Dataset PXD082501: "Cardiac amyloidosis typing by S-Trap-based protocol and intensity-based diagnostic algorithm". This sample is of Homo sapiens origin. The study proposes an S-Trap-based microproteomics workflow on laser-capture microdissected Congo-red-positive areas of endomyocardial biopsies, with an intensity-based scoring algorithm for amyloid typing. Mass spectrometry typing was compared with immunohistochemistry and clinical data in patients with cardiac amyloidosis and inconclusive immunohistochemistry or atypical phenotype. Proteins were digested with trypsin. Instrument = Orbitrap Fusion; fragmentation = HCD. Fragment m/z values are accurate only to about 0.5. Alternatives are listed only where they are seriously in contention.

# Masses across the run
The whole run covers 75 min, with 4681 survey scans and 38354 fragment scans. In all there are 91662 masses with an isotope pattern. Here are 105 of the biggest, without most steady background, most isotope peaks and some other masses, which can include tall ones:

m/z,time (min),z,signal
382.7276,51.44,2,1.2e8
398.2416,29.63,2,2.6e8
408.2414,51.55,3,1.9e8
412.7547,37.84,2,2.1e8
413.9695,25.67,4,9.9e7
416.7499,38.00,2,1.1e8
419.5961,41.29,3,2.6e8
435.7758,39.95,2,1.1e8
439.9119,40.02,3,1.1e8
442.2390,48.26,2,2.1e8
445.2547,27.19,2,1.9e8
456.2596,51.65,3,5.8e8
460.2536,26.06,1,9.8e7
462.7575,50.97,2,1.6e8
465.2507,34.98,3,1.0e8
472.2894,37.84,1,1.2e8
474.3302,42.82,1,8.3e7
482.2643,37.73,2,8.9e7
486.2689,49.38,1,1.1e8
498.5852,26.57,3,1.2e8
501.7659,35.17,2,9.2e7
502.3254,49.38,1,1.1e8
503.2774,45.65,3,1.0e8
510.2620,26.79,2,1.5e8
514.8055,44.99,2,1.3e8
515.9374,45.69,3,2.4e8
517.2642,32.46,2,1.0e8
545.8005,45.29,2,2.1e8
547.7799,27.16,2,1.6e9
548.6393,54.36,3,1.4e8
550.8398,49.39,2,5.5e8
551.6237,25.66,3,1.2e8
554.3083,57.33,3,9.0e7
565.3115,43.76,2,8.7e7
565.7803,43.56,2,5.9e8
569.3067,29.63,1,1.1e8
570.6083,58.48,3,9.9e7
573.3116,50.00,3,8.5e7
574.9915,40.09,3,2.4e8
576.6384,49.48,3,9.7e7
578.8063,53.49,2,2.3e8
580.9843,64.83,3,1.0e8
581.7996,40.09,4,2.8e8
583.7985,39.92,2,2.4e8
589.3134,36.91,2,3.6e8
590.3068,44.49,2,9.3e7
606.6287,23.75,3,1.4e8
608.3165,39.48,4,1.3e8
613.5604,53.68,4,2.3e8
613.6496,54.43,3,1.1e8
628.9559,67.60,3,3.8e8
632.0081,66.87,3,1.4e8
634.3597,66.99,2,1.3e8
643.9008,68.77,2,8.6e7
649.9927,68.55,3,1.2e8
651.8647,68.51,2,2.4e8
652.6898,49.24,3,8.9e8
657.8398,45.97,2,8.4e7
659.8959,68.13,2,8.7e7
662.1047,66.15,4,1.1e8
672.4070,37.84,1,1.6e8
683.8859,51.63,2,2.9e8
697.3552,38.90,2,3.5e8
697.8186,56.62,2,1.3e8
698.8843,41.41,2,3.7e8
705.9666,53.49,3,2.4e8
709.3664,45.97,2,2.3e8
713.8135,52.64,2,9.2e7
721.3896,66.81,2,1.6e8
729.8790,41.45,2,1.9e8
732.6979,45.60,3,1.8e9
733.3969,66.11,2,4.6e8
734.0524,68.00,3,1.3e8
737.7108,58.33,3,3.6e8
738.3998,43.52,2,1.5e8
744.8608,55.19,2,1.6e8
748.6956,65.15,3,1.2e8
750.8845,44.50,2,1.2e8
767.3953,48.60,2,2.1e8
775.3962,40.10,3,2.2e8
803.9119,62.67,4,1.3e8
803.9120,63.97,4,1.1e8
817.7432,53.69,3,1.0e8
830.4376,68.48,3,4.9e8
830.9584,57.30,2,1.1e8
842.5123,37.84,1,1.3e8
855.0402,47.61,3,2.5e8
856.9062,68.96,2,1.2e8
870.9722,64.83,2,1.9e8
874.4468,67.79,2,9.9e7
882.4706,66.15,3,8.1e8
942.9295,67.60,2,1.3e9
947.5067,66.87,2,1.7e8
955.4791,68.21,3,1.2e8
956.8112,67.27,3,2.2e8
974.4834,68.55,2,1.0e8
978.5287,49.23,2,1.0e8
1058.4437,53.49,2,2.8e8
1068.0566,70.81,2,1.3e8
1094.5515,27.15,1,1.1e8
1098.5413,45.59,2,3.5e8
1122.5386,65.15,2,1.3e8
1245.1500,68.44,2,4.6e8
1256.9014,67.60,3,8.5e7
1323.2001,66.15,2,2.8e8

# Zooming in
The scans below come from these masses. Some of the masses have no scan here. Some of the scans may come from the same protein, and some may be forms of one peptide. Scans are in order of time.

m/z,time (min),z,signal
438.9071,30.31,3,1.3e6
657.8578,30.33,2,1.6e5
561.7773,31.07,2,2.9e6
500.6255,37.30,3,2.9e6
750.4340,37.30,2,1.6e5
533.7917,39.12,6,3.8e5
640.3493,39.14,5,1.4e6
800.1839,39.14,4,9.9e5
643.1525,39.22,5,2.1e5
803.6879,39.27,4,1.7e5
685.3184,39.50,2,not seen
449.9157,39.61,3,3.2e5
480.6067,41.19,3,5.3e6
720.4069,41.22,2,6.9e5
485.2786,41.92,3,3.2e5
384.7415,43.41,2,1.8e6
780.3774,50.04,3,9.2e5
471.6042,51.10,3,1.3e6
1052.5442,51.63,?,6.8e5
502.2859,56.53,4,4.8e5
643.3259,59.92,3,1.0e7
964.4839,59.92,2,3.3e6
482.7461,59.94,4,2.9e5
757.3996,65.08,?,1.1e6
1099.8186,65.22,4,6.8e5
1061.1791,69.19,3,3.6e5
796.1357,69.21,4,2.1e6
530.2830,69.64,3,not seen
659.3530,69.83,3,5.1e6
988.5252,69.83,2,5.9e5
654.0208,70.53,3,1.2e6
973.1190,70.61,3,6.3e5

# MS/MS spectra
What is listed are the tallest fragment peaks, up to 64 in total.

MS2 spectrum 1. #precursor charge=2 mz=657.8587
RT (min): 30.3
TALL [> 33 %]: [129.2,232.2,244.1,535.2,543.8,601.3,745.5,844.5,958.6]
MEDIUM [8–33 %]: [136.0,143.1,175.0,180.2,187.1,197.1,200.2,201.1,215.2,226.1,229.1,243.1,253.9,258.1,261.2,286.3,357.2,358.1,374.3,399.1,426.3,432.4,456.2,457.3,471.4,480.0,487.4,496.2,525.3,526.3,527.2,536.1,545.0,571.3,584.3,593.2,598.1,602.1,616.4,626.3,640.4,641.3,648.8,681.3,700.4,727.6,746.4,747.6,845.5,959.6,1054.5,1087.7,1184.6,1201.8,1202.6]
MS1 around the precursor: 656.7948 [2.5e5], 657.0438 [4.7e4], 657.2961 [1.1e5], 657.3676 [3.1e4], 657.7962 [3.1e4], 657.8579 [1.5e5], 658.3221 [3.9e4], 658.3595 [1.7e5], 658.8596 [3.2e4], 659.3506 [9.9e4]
Best candidate: IDQNVEELK[Methyl]GR - 90%
Source protein: Apolipoprotein A-IV (APOA4, P06727)
Annotation: y9++ = 543.8 | y10++ = 601.3 | y6 = 745.5 | y8 = 958.6 | y2 = 232.2 | y7 = 844.5 | y4 = 487.4 | y5 = 616.4 | y8 isotope = 959.6 | b3 = 357.2 | y1 = 175.0 | y6 isotope = 746.4 | y10 = 1201.8 | y8++ = 480.0 | a2 = 201.1 | y7 isotope = 845.5 | y3 = 374.3 | p-H2O++ = 648.8 | b2 = 229.1 | y10 isotope = 1202.6 | b6-H2O = 681.3

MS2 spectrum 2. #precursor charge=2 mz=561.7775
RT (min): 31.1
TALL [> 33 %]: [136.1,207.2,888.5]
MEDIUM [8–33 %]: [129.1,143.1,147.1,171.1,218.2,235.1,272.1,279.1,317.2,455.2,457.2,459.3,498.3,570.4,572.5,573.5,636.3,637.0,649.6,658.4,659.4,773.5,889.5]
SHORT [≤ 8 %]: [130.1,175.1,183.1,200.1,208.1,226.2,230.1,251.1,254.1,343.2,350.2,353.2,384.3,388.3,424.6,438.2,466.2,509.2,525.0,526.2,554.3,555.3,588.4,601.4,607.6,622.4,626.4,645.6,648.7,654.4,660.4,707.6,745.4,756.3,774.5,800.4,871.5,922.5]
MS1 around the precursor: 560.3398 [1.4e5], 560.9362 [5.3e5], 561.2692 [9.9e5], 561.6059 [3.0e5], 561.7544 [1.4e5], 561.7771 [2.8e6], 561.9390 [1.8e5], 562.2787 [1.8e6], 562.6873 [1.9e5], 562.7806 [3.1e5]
Best candidate: no peptide assigned

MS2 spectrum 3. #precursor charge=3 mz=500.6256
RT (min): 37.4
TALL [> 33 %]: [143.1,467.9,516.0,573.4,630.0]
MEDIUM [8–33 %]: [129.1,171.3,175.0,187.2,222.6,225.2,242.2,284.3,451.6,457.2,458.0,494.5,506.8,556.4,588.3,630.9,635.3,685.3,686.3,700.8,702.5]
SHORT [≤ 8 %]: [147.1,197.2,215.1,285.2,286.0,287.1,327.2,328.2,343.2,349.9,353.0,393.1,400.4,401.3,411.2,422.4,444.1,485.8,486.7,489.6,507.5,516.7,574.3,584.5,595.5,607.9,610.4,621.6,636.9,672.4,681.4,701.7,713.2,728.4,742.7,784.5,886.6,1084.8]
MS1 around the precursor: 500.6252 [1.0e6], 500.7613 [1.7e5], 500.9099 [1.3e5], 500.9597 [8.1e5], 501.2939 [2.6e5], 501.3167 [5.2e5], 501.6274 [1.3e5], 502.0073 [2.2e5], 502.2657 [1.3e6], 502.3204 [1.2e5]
Best candidate: VK[Methyl]IDQTVEELRR - 90%
Source protein: Apolipoprotein A-IV (APOA4, P06727)
Annotation: y11+++ = 467.9 | y10++ = 630.0 | y4 or y9++ = 573.4 | y8++ = 516.0 | y1 = 175.0 | y3++ = 222.6 | y5-NH3 = 685.3 | y11++ = 700.8 | y7++ = 451.6 | y4-NH3 = 556.4 | b2-NH3 = 225.2 | y5 = 702.5 | y8-H2O++ = 506.8 | b2 = 242.2 | a3 = 327.2 | b6-H2O = 681.4

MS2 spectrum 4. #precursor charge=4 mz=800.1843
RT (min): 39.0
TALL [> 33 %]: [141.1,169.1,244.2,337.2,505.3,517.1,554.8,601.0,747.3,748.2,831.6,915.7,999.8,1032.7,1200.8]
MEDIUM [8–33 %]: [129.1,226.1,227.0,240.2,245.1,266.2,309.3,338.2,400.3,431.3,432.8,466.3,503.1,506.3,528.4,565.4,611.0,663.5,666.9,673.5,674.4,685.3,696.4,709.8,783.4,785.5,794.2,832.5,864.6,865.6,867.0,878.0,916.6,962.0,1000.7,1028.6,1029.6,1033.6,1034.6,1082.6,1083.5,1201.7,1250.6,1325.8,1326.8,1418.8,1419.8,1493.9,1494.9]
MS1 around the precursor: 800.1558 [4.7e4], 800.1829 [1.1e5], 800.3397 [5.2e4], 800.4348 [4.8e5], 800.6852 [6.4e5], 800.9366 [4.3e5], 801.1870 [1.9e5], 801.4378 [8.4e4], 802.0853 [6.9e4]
Best candidate: KEAAKPAPAPAPAPAPAPAPAPEAPKEPAFDPK - 99%
Source protein: Myosin light chain 4 (MYL4, P12829)
Annotation: y2 = 244.2 | y16++ = 831.6 | y18++ = 915.7 | b11++ = 517.1 | b11 = 1032.7 | b13++ = 601.0 | b13 = 1200.8 | y20++ = 999.8 | y16+++ = 554.8 | b9 = 864.6 | b7 = 696.4 | y12++ = 663.5 | b9++ = 432.8 | b12++ = 565.4 | b15++ = 685.3 | b11 isotope = 1033.6 | b13 isotope = 1201.7 | y18+++ = 611.0 | y14 = 1493.9 | b5 = 528.4 | y6 = 674.4 | y17++ = 867.0 | y22++ = 1083.5 | y4 = 506.3 | y10-NH3 = 1082.6 | b9 isotope = 865.6 | y9 = 1028.6 | y12 = 1325.8 | y7-H2O = 785.5 | b2-H2O = 240.2 | y2-H2O = 226.1 | y8++ = 466.3 | y20+++ = 666.9 | y12 isotope = 1326.8 | b4 = 400.3 | y14 isotope = 1494.9 | y9 isotope = 1029.6

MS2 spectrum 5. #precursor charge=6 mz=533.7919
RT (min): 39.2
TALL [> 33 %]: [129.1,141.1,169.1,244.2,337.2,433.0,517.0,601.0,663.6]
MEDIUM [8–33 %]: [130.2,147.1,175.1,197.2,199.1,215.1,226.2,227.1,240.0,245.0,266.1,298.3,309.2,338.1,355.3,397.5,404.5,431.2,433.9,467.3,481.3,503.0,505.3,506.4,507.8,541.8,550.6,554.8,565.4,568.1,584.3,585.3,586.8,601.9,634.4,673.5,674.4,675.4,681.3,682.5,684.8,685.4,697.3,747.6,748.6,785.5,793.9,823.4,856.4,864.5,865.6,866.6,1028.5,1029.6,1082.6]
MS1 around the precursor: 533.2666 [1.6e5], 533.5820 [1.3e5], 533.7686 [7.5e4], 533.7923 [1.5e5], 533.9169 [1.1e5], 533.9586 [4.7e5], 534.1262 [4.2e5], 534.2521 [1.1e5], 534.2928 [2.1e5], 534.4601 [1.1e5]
The same neutral mass as scan 4, in a different charge state and at about the same time. Shared peaks include that scan's b12++, b13++, b15++, y2, y6, y9, y12++ and y16+++.
Best candidate: KEAAKPAPAPAPAPAPAPAPAPEAPKEPAFDPK - 99%
Source protein: Myosin light chain 4 (MYL4, P12829)
Annotation: b11++ = 517.0 | y2 = 244.2 | b13++ = 601.0 | b9++ = 433.0 | y12++ = 663.6 | y1-H2O = 129.1 | b15++ = 684.8 | y2-H2O = 226.2 | y6 = 674.4 | y14++ = 747.6 | y7-H2O = 785.5 | y10-NH3 = 1082.6 | y1 = 147.1 | b9 = 864.5 | b8++ = 397.5 | b10++ = 481.3 | y10++ = 550.6 | y6 isotope = 675.4 | b12++ = 565.4 | y9 = 1028.5 | y16+++ = 554.8 | b9 isotope = 865.6

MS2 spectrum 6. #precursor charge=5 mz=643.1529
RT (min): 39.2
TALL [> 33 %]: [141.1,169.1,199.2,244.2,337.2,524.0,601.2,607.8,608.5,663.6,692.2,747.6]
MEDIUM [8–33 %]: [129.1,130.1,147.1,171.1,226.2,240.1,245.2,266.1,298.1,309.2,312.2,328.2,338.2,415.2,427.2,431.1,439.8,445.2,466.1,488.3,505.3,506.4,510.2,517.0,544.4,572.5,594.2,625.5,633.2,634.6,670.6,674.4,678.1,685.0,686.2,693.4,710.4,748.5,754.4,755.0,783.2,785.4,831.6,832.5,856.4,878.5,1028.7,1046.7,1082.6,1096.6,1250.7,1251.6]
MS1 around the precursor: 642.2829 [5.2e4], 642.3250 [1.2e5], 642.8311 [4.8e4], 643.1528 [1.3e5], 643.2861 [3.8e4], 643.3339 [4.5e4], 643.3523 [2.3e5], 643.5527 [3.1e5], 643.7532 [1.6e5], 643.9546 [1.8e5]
Compared with scan 4, the neutral mass is about 14.02 Da heavier. Shared peaks include scan 4's y2, y6, y12++ and y16++. Moved by the same mass, divided by the ion's charge: scan 4's b7 to 710.4, b9 to 878.5, b9++ to 439.8, b11 to 1046.7, b11++ to 524.0.
Best candidate: KEAAK[Methyl]PAPAPAPAPAPAPAPAPEAPKEPAFDPK - 75%
Source protein: Myosin light chain 4 (MYL4, P12829), if the peptide is right
Annotation: y2 = 244.2 | b13++ = 607.8 | b11++ = 524.0 | b15++ = 692.2 | y14++ = 747.6 | y12++ = 663.6 | y1-H2O = 129.1 | b11 = 1046.7 | b9++ = 439.8 | y16++ = 831.6 | y2-H2O = 226.2 | y10-NH3 = 1082.6 | b2-H2O = 240.1 | y6 = 674.4 | b10++ or y4-H2O = 488.3 | b12++ or y17-H2O+++ = 572.5 | y7-H2O = 785.4 | y1 = 147.1 | b9 = 878.5 | b7 = 710.4 | y19+++ = 634.6 | y15++ = 783.2 | b3-NH3 = 312.2

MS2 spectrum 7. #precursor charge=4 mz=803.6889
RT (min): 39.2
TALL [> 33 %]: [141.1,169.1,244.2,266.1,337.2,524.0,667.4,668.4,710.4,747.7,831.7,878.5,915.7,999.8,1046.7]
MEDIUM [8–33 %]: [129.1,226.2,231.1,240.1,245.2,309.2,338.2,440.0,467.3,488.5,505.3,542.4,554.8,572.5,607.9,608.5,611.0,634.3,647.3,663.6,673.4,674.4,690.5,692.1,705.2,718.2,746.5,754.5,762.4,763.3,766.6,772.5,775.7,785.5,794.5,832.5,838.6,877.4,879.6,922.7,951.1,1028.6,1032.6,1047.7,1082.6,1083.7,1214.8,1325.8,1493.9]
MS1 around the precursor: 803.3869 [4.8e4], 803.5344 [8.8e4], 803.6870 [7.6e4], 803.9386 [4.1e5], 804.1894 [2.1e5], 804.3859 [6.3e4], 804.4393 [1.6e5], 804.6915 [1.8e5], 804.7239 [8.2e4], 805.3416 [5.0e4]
Compared with scan 4, this peptide measures about 14.02 Da heavier. Shared peaks include scan 4's y12, y12++, y14, y16++, y16+++, y18++, y18+++ and y20++. Moved by the same mass, divided by the ion's charge: that scan's b5 to 542.4, b7 to 710.4, b9 to 878.5, b9++ to 440.0, b11 to 1046.7.
Best candidate: KEAAK[Methyl]PAPAPAPAPAPAPAPAPEAPKEPAFDPK - 80%
Source protein: Myosin light chain 4 (MYL4, P12829), if the peptide is right
Annotation: y2 = 244.2 | y16++ = 831.7 | b11++ = 524.0 | b9 = 878.5 | y14++ = 747.7 | b11 = 1046.7 | y18++ = 915.7 | y20++ = 999.8 | b7 = 710.4 | y12++ = 663.6 | b15++ = 692.1 | b13++ = 607.9 | b13 = 1214.8 | b9++ = 440.0 | y6 = 674.4 | b11 isotope = 1047.7 | y1-H2O = 129.1 | y22++ or b24-H2O++ = 1083.7 | y12 = 1325.8 | y7-H2O = 785.5 | y23+++ = 746.5 | y14 = 1493.9 | y2-H2O = 226.2 | y9 = 1028.6 | b10++ = 488.5 | y18+++ = 611.0 | y16+++ = 554.8 | b9 isotope = 879.6 | y10-NH3 = 1082.6 | b23+++ = 705.2 | b2-H2O = 240.1 | y19++ = 951.1 | b5 = 542.4

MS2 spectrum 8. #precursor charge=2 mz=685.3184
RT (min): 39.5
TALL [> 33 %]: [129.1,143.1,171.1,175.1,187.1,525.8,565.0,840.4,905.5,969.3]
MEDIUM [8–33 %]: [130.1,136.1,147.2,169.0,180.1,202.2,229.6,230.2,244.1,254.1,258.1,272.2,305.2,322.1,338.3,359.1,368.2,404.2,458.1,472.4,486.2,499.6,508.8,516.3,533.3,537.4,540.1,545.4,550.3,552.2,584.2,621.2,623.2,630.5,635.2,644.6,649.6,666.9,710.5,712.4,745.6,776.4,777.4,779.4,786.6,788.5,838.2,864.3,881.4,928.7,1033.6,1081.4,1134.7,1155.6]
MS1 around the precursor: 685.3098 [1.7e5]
Best candidate: unknown

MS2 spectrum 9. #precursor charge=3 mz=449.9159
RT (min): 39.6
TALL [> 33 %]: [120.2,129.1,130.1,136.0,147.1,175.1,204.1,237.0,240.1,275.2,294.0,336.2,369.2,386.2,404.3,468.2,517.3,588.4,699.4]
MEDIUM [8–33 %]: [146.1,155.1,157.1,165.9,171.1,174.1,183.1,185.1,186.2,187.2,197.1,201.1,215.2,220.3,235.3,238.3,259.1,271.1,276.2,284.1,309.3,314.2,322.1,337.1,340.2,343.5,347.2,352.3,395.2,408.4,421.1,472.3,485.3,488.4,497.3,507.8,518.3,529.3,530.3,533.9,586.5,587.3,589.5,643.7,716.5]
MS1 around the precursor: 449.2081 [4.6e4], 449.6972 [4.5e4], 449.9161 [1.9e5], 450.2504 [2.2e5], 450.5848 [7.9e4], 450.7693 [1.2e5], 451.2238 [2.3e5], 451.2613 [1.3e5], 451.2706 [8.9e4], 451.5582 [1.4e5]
Best candidate: QKEVFQALEAGK - 99%
Source protein: Xin actin-binding repeat-containing protein 1 (XIRP1, Q702N8)
Annotation: y1-H2O or b2++ = 129.1 | y3 = 275.2 | y5 = 517.3 | y2 = 204.1 | b3 = 386.2 | y6 = 588.4 | y4 = 404.3 | y1 = 147.1 | Imm-F = 120.2 | y5 isotope = 518.3 | b4 = 485.3 | y6 isotope = 589.5

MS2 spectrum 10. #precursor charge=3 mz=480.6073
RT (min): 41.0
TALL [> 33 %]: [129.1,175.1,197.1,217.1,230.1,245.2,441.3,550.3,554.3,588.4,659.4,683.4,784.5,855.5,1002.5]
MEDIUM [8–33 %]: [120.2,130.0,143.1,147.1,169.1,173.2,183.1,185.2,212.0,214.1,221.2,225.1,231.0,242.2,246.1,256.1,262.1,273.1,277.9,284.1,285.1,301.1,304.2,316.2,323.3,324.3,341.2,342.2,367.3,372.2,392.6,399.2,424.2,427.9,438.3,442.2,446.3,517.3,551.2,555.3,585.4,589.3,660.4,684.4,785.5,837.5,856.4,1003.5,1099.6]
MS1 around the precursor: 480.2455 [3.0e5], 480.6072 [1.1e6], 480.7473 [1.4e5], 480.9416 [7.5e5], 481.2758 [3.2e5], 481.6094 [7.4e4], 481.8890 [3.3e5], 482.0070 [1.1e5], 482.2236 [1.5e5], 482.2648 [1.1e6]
Best candidate: KLVPFATELHER - 99%
Source protein: Apolipoprotein A-IV (APOA4, P06727)
Annotation: y7 = 855.5 | y8 = 1002.5 | y6 = 784.5 | y3 = 441.3 | y4 = 554.3 | y9++ = 550.3 | y5 = 683.4 | y1 = 175.1 | b3-H2O = 323.3 | y7 isotope = 856.4 | y6 isotope = 785.5 | a2 = 214.1 | y8 isotope = 1003.5 | y3++ = 221.2 | b3 = 341.2 | y9 = 1099.6 | b5 = 585.4 | y2 = 304.2 | y4 isotope = 555.3 | y7-H2O = 837.5 | Imm-F = 120.2 | y6++ = 392.6 | y5 isotope = 684.4 | b4 or y11+++ = 438.3 | y4++ = 277.9 | y3 isotope = 442.2 | b2 = 242.2 | y3-NH3 = 424.2

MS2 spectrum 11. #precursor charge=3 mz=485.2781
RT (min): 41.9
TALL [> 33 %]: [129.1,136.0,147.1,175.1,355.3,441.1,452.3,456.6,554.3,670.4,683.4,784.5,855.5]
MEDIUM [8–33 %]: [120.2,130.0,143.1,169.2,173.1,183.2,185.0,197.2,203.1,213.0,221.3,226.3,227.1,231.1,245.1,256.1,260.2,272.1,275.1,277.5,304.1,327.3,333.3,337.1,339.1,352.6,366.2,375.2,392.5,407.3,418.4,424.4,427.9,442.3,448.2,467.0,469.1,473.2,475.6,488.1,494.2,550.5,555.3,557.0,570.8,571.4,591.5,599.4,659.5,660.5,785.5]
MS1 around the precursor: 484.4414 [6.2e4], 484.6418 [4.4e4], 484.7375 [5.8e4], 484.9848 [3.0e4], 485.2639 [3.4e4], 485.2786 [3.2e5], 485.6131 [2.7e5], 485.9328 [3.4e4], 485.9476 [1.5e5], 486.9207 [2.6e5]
Compared with scan 10, the neutral mass is about 14.01 Da heavier. Recurring here: scan 10's y1, y2, y3, y4, y5, y6, y7 and y9++. Moved by the same mass: that scan's b3 to 355.3, b5 to 599.4.
Best candidate: K[Methyl]LVPFATELHER - 85%
Source protein: Apolipoprotein A-IV (APOA4, P06727)
Annotation: b3 = 355.3 | y1 = 175.1 | y3 = 441.1 | y4 = 554.3 | b4 = 452.3 | y7 = 855.5 | y5 = 683.4 | y6 = 784.5 | b6 = 670.4 | Imm-F = 120.2 | b5 = 599.4 | y9++ = 550.5 | a4 = 424.4 | y6 isotope = 785.5 | y4 isotope = 555.3 | a5 = 571.4 | y2 = 304.1

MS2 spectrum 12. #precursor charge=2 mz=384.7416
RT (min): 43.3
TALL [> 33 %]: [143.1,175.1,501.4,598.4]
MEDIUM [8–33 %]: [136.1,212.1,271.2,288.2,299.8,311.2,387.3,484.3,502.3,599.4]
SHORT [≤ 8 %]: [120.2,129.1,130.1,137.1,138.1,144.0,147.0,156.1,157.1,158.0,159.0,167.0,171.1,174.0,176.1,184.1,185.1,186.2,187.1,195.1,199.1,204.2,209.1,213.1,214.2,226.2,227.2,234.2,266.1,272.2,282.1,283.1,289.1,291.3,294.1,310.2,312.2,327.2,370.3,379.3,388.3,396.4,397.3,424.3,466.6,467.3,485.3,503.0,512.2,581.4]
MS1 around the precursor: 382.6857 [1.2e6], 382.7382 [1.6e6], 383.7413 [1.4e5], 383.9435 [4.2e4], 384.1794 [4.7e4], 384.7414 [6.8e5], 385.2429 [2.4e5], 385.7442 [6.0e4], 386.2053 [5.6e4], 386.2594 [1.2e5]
Best candidate: GIPNVLR - 85%
Source protein: Cytochrome b-c1 complex subunit 8 (UQCRQ, O14949)
Annotation: a2 = 143.1 | y4 = 501.4 | y5 = 598.4 | y1 = 175.1 | y3 = 387.3 | y5 isotope = 599.4 | y4-NH3 = 484.3 | y4 isotope = 502.3 | y5++ = 299.8 | y2 = 288.2 | y2-NH3 = 271.2 | b2 = 171.1 | y5-NH3 = 581.4 | y3-NH3 = 370.3 | y3 isotope = 388.3 | y4-NH3 isotope = 485.3 | y1-H2O = 157.1

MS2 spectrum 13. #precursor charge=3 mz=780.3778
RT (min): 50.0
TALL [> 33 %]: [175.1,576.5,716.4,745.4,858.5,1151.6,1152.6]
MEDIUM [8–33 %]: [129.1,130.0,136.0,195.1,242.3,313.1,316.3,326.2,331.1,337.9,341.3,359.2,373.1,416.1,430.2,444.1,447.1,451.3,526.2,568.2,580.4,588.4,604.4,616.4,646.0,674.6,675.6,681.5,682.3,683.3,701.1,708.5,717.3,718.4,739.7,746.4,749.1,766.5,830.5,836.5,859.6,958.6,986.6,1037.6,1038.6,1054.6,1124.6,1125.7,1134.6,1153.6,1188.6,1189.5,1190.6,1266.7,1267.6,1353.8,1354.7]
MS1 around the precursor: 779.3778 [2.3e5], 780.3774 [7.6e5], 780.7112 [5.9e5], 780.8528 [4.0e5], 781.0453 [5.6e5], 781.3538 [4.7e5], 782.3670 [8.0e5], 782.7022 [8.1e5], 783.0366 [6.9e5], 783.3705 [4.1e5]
Best candidate: IREGM[Oxidation]AALQSDPW[Dioxidation]QQELYR - 90%
Source protein: Very long-chain specific acyl-CoA dehydrogenase, mitochondrial (ACADVL, P49748)
Annotation: y8 = 1151.6 | y8 isotope = 1152.6 | b7 = 745.4 | y8++ = 576.5 | y1 = 175.1 | b8 = 858.5 | y10 = 1353.8 | y6 = 836.5 | b6++ = 337.9 | b7 isotope = 746.4 | y7-NH3 = 1037.6 | y5 = 708.5 | y4 = 580.4 | b11 = 1188.6 | b8 isotope = 859.6 | y10 isotope = 1354.7 | a2 = 242.3 | b11 isotope = 1189.5 | y7 = 1054.6 | a8 = 830.5 | y8-NH3 = 1134.6 | y7-NH3 isotope = 1038.6 | y9 = 1266.7 | b9 = 986.6 | y3 = 451.3

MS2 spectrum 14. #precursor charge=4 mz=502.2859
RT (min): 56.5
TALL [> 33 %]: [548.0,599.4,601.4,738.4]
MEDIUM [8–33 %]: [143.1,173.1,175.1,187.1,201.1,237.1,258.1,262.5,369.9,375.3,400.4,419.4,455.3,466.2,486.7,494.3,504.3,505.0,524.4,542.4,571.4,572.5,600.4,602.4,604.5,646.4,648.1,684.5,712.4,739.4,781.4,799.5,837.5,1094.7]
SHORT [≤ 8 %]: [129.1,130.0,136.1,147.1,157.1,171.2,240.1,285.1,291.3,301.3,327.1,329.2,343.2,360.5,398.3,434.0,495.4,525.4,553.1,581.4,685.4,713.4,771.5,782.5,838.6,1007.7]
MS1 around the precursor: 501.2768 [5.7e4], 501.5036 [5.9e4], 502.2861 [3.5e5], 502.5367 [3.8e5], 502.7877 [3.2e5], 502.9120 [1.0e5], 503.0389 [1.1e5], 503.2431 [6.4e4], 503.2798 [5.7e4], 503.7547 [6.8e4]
Best candidate: RAGLGSGLSLSGLVHPELSR - 99%
Source protein: Very long-chain specific acyl-CoA dehydrogenase, mitochondrial (ACADVL, P49748)
Annotation: y5 = 601.4 | b7 = 599.4 | y10++ = 548.0 | y6 = 738.4 | y6++ = 369.9 | y5 isotope = 602.4 | b7 isotope = 600.4 | b8 = 712.4 | y7 = 837.5 | a7 = 571.4 | a8 = 684.5 | b9 = 799.5 | y12++ = 648.1 | y6 isotope = 739.4 | b9-H2O = 781.4 | y4 = 504.3 | b3++ = 143.1 | b9++ = 400.4 | y10 = 1094.7 | b6 = 542.4 | b5 = 455.3 | y11++ = 604.5 | y7++ = 419.4 | y1 = 175.1 | y3 = 375.3 | b6-H2O = 524.4 | b4 = 398.3 | y7 isotope = 838.6 | a1 = 129.1 | y1-H2O = 157.1 | y9 = 1007.7 | a9 = 771.5 | b7-H2O = 581.4 | b3 = 285.1 | b8 isotope = 713.4 | y5++ = 301.3

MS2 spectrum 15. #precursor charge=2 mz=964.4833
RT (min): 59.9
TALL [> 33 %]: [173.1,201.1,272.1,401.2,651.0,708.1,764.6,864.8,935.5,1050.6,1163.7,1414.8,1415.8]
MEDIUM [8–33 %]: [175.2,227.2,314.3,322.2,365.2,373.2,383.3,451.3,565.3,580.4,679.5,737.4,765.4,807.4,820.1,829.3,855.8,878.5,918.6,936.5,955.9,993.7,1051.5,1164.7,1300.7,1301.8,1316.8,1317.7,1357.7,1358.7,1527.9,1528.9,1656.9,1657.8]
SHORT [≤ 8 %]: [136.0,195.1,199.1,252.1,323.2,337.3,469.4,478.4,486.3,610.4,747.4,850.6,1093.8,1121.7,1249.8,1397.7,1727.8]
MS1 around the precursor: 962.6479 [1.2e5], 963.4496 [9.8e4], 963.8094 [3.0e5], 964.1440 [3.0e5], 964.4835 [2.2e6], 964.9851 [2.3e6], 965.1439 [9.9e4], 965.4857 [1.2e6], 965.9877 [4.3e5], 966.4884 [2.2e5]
Best candidate: SLAELGGHLDQQVEEFR - 99%
Source protein: Apolipoprotein A-IV (APOA4, P06727)
Annotation: y12 = 1414.8 | y12 isotope = 1415.8 | b2 = 201.1 | y9 = 1163.7 | y8 = 1050.6 | y13++ = 764.6 | b3 = 272.1 | y15++ = 864.8 | y7 = 935.5 | a2 = 173.1 | y12++ = 708.1 | y10++ = 651.0 | b4 = 401.2 | y2 = 322.2 | y5 or y11++ = 679.5 | p-H2O++ = 955.9 | y10 = 1300.7 | y13 = 1527.9 | y11 = 1357.7 | y9 isotope = 1164.7 | y8 isotope = 1051.5 | y3 = 451.3 | y4 = 580.4 | y13 isotope = 1528.9 | y14++ = 829.3 | a4 = 373.2 | y1 = 175.2 | y11 isotope = 1358.7 | a8 = 737.4 | y14-H2O++ = 820.1 | y7 isotope = 936.5 | y10 isotope = 1301.8 | y6 = 807.4 | y14 = 1656.9 | y7-NH3 = 918.6 | y14 isotope = 1657.8 | b9 = 878.5 | b4-H2O = 383.3 | b10 = 993.7 | a5 = 486.3 | b12 = 1249.8 | y15 = 1727.8 | b11 = 1121.7 | b7-H2O = 610.4 | a9 = 850.6 | y12-NH3 = 1397.7 | b8-H2O = 747.4

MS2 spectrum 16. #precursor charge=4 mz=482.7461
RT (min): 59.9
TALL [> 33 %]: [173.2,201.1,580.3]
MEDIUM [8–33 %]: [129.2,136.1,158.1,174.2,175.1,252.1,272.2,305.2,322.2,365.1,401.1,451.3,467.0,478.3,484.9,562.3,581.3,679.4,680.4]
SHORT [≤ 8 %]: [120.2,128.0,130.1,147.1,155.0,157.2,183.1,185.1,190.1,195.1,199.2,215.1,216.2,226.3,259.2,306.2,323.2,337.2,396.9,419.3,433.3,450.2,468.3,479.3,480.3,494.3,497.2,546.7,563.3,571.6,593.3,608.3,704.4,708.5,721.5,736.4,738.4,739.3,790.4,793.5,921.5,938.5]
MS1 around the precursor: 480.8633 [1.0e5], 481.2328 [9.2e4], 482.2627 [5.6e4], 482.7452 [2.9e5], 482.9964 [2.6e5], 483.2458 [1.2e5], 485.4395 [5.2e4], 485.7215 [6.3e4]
Same neutral mass as scan 15, at another charge and at about the same time. Recurring here: scan 15's b2, b3, b4, y1, y2, y3 and y4.
Best candidate: SLAELGGHLDQQVEEFR - 99%
Source protein: Apolipoprotein A-IV (APOA4, P06727)
Annotation: a2 = 173.2 | y4 = 580.3 | b2 = 201.1 | y2 = 322.2 | y1 = 175.1 | y5 = 679.4 | y3 = 451.3 | y4-H2O = 562.3 | y4 isotope = 581.3 | b3 = 272.2 | b4 = 401.1 | p-H2O++++ = 478.3 | y2-NH3 = 305.2 | y5 isotope = 680.4 | y1-NH3 = 158.1 | y3-H2O = 433.3 | y1-H2O = 157.2 | y7++ = 468.3 | y6-NH3 = 790.4

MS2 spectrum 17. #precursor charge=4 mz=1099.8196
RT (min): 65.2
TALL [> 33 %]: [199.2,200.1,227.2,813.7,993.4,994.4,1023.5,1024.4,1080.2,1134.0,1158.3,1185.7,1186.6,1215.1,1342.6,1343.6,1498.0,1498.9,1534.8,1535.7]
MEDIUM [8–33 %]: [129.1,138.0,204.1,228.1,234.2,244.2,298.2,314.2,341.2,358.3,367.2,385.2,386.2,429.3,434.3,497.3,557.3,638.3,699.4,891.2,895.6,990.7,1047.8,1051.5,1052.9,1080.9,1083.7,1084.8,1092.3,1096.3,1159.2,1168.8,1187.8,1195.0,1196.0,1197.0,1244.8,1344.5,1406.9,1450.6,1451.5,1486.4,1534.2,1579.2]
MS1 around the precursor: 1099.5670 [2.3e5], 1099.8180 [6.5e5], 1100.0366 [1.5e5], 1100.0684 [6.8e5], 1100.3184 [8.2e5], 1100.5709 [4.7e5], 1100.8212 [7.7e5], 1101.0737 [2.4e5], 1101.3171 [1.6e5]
Best candidate: unknown

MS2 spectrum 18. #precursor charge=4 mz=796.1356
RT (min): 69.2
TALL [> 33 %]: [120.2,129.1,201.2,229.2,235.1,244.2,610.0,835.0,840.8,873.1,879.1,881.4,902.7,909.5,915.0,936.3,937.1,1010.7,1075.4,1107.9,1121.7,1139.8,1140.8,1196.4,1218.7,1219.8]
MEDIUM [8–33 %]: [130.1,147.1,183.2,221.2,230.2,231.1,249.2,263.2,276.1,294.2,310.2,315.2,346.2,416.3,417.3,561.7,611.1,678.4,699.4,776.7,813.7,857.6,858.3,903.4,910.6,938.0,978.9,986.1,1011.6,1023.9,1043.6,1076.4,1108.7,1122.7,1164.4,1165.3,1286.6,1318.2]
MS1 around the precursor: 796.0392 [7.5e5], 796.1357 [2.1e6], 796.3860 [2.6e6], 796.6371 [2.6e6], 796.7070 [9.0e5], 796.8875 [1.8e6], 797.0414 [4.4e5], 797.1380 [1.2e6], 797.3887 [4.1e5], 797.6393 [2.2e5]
Best candidate: IDFTADQIEEFKEAFSLFDRTPTGEM[Oxidation]K - 99%
Source protein: Myosin light chain 4 (MYL4, P12829)
Annotation: Imm-F = 120.2 | b2 = 229.2 | y19++ = 1139.8 | a2 = 201.2 | y20++ = 1196.4 | y23+++ = 902.7 | y22+++ = 879.1 | y16++ = 937.1 | y17++ = 1010.7 | y1-H2O = 129.1 | y15++ = 873.1 | b16++ or y24+++ = 936.3 | y21+++ = 840.8 | y18++ = 1075.4 | y6 = 678.4 | y2 = 294.2 | y1 = 147.1 | y2-H2O = 276.1 | y12++ = 699.4

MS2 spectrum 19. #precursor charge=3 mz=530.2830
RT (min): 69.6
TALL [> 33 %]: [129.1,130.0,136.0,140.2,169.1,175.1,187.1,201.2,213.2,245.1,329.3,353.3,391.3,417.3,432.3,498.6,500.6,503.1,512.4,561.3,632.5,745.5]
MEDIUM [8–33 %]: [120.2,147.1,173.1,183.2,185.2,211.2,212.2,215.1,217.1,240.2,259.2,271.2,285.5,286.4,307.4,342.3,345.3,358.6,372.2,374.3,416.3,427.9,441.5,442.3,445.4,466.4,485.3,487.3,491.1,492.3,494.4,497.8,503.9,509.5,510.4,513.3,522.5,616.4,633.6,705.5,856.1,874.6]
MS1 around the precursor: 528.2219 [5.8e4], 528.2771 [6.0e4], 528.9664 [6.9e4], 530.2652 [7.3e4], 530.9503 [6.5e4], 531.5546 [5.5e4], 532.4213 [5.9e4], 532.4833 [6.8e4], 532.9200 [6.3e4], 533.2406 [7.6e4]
Best candidate: LMEEIVELAESGIR - 99%
Source protein: Ryanodine receptor 2 (RYR2, Q92736)
Annotation: y4 = 432.3 | y6 = 632.5 | y1 = 175.1 | y5 = 561.3 | b4 = 503.1 | y7 = 745.5 | b2 = 245.1 | b3 = 374.3 | a2 = 217.1 | b4-H2O = 485.3 | b5 = 616.4 | y2-NH3 = 271.2 | y6 isotope = 633.6 | y3 = 345.3 | y9++ = 487.3 | y8 = 874.6

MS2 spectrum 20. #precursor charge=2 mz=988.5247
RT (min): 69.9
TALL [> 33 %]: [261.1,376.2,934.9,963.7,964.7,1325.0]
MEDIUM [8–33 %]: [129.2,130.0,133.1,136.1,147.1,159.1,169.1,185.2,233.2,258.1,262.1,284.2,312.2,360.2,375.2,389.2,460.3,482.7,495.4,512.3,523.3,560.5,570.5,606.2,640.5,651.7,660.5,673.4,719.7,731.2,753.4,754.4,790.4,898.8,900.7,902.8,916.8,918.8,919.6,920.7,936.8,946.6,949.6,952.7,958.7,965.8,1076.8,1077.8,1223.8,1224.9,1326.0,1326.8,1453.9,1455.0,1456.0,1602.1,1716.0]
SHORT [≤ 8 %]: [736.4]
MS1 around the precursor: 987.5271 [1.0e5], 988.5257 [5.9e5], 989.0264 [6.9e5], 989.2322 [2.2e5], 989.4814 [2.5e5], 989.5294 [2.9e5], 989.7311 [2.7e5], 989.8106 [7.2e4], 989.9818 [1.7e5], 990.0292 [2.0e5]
Best candidate: M[Oxidation]LDFETFLPILQHISR - 99%
Source protein: Myosin light chain 4 (MYL4, P12829)
Annotation: y8 = 963.7 | y8 isotope = 964.7 | y11 = 1325.0 | b3 = 376.2 | b2 = 261.1 | y9 = 1076.8 | y11 isotope = 1326.0 | a2 = 233.2 | y10 or b10 = 1223.8 | y9 isotope = 1077.8 | y12 = 1453.9 | b7 = 900.7 | y5 = 640.5 | b6 or y6 = 753.4 | y12 isotope = 1455.0 | a4 or y4-NH3 = 495.4 | y3 = 375.2 | b4 = 523.3 | b13 = 1602.1 | y4 = 512.3 | y8-NH3 = 946.6 | y14 = 1716.0 | y8++ = 482.7

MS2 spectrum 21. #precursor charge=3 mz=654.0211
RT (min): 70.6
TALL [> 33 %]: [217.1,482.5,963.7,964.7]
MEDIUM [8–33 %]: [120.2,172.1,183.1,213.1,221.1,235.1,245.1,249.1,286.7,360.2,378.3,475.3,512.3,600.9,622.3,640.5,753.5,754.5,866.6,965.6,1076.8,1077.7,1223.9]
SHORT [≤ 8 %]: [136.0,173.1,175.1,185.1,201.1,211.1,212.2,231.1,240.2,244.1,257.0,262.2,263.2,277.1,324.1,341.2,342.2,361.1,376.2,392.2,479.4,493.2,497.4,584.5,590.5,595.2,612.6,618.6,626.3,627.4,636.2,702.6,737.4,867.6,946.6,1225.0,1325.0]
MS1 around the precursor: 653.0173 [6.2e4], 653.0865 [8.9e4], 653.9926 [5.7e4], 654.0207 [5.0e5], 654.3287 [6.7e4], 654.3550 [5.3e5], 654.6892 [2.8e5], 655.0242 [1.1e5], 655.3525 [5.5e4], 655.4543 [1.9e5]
Relative to scan 20, the neutral mass is about 15.99 Da lighter. Shared peaks include that scan's y4, y5, y8, y8++, y9 and y11. Shifted by that mass: scan 20's b2 to 245.1, b3 to 360.2.
Best candidate: MLDFETFLPILQHISR - 99%
Source protein: Myosin light chain 4 (MYL4, P12829)
Annotation: y8 = 963.7 | a2 = 217.1 | y8 isotope = 964.7 | y8++ = 482.5 | b3 = 360.2 | y9 = 1076.8 | y6 = 753.5 | y5 = 640.5 | b2 = 245.1 | y4 = 512.3 | Imm-F = 120.2 | y6 isotope = 754.5 | y5-H2O = 622.3 | y9 isotope = 1077.7 | y7 = 866.6 | y10 = 1223.9 | y11 = 1325.0 | b3 isotope = 361.1 | y1 = 175.1 | y2 = 262.2 | y10++ = 612.6 | y8-NH3 = 946.6 | y10 isotope = 1225.0 | b6 = 737.4 | y7 isotope = 867.6

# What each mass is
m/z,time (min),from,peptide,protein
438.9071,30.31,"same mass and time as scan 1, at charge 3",IDQNVEELK[Methyl]GR,APOA4
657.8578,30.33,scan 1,IDQNVEELK[Methyl]GR,APOA4
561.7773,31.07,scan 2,not assigned,-
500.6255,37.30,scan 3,VK[Methyl]IDQTVEELRR,APOA4
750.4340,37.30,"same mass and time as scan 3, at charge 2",VK[Methyl]IDQTVEELRR,APOA4
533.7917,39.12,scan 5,KEAAKPAPAPAPAPAPAPAPAPEAPKEPAFDPK,MYL4
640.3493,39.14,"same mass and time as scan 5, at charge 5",KEAAKPAPAPAPAPAPAPAPAPEAPKEPAFDPK,MYL4
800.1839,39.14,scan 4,KEAAKPAPAPAPAPAPAPAPAPEAPKEPAFDPK,MYL4
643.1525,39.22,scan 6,KEAAK[Methyl]PAPAPAPAPAPAPAPAPEAPKEPAFDPK (uncertain),"MYL4, if the peptide is right"
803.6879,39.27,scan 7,KEAAK[Methyl]PAPAPAPAPAPAPAPAPEAPKEPAFDPK (uncertain),"MYL4, if the peptide is right"
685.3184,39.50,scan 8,not assigned,-
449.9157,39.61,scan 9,QKEVFQALEAGK,XIRP1
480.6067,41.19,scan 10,KLVPFATELHER,APOA4
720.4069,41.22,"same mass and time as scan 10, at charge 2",KLVPFATELHER,APOA4
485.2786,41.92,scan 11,K[Methyl]LVPFATELHER,APOA4
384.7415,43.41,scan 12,GIPNVLR,UQCRQ
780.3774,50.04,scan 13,IREGM[Oxidation]AALQSDPW[Dioxidation]QQELYR,ACADVL
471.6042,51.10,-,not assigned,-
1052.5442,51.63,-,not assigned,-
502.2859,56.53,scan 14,RAGLGSGLSLSGLVHPELSR,ACADVL
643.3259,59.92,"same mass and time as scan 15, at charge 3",SLAELGGHLDQQVEEFR,APOA4
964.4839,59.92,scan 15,SLAELGGHLDQQVEEFR,APOA4
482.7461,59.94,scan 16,SLAELGGHLDQQVEEFR,APOA4
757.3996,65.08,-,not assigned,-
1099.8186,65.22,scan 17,not assigned,-
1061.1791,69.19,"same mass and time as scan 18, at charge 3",IDFTADQIEEFKEAFSLFDRTPTGEM[Oxidation]K,MYL4
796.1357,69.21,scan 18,IDFTADQIEEFKEAFSLFDRTPTGEM[Oxidation]K,MYL4
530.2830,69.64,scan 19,LMEEIVELAESGIR,RYR2
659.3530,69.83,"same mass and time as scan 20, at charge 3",M[Oxidation]LDFETFLPILQHISR,MYL4
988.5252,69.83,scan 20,M[Oxidation]LDFETFLPILQHISR,MYL4
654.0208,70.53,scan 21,MLDFETFLPILQHISR,MYL4
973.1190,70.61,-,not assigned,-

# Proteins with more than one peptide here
- Scans 1, 3, 10, 11, 15 and 16: 4 peptides of Apolipoprotein A-IV (APOA4, P06727). These scans cover residues 79-90, 190-200, 210-221 and 288-304 of its 396 residues.
- Scans 4, 5, 18, 20 and 21: 3 peptides of Myosin light chain 4 (MYL4, P12829). These scans cover residues 10-42, 46-72 and 110-125 of its 197 residues. Scans 6 and 7 may belong here too.
- Scans 13 and 14: 2 peptides of Very long-chain specific acyl-CoA dehydrogenase, mitochondrial (ACADVL, P49748). These scans cover residues 512-531 and 614-632 of its 655 residues.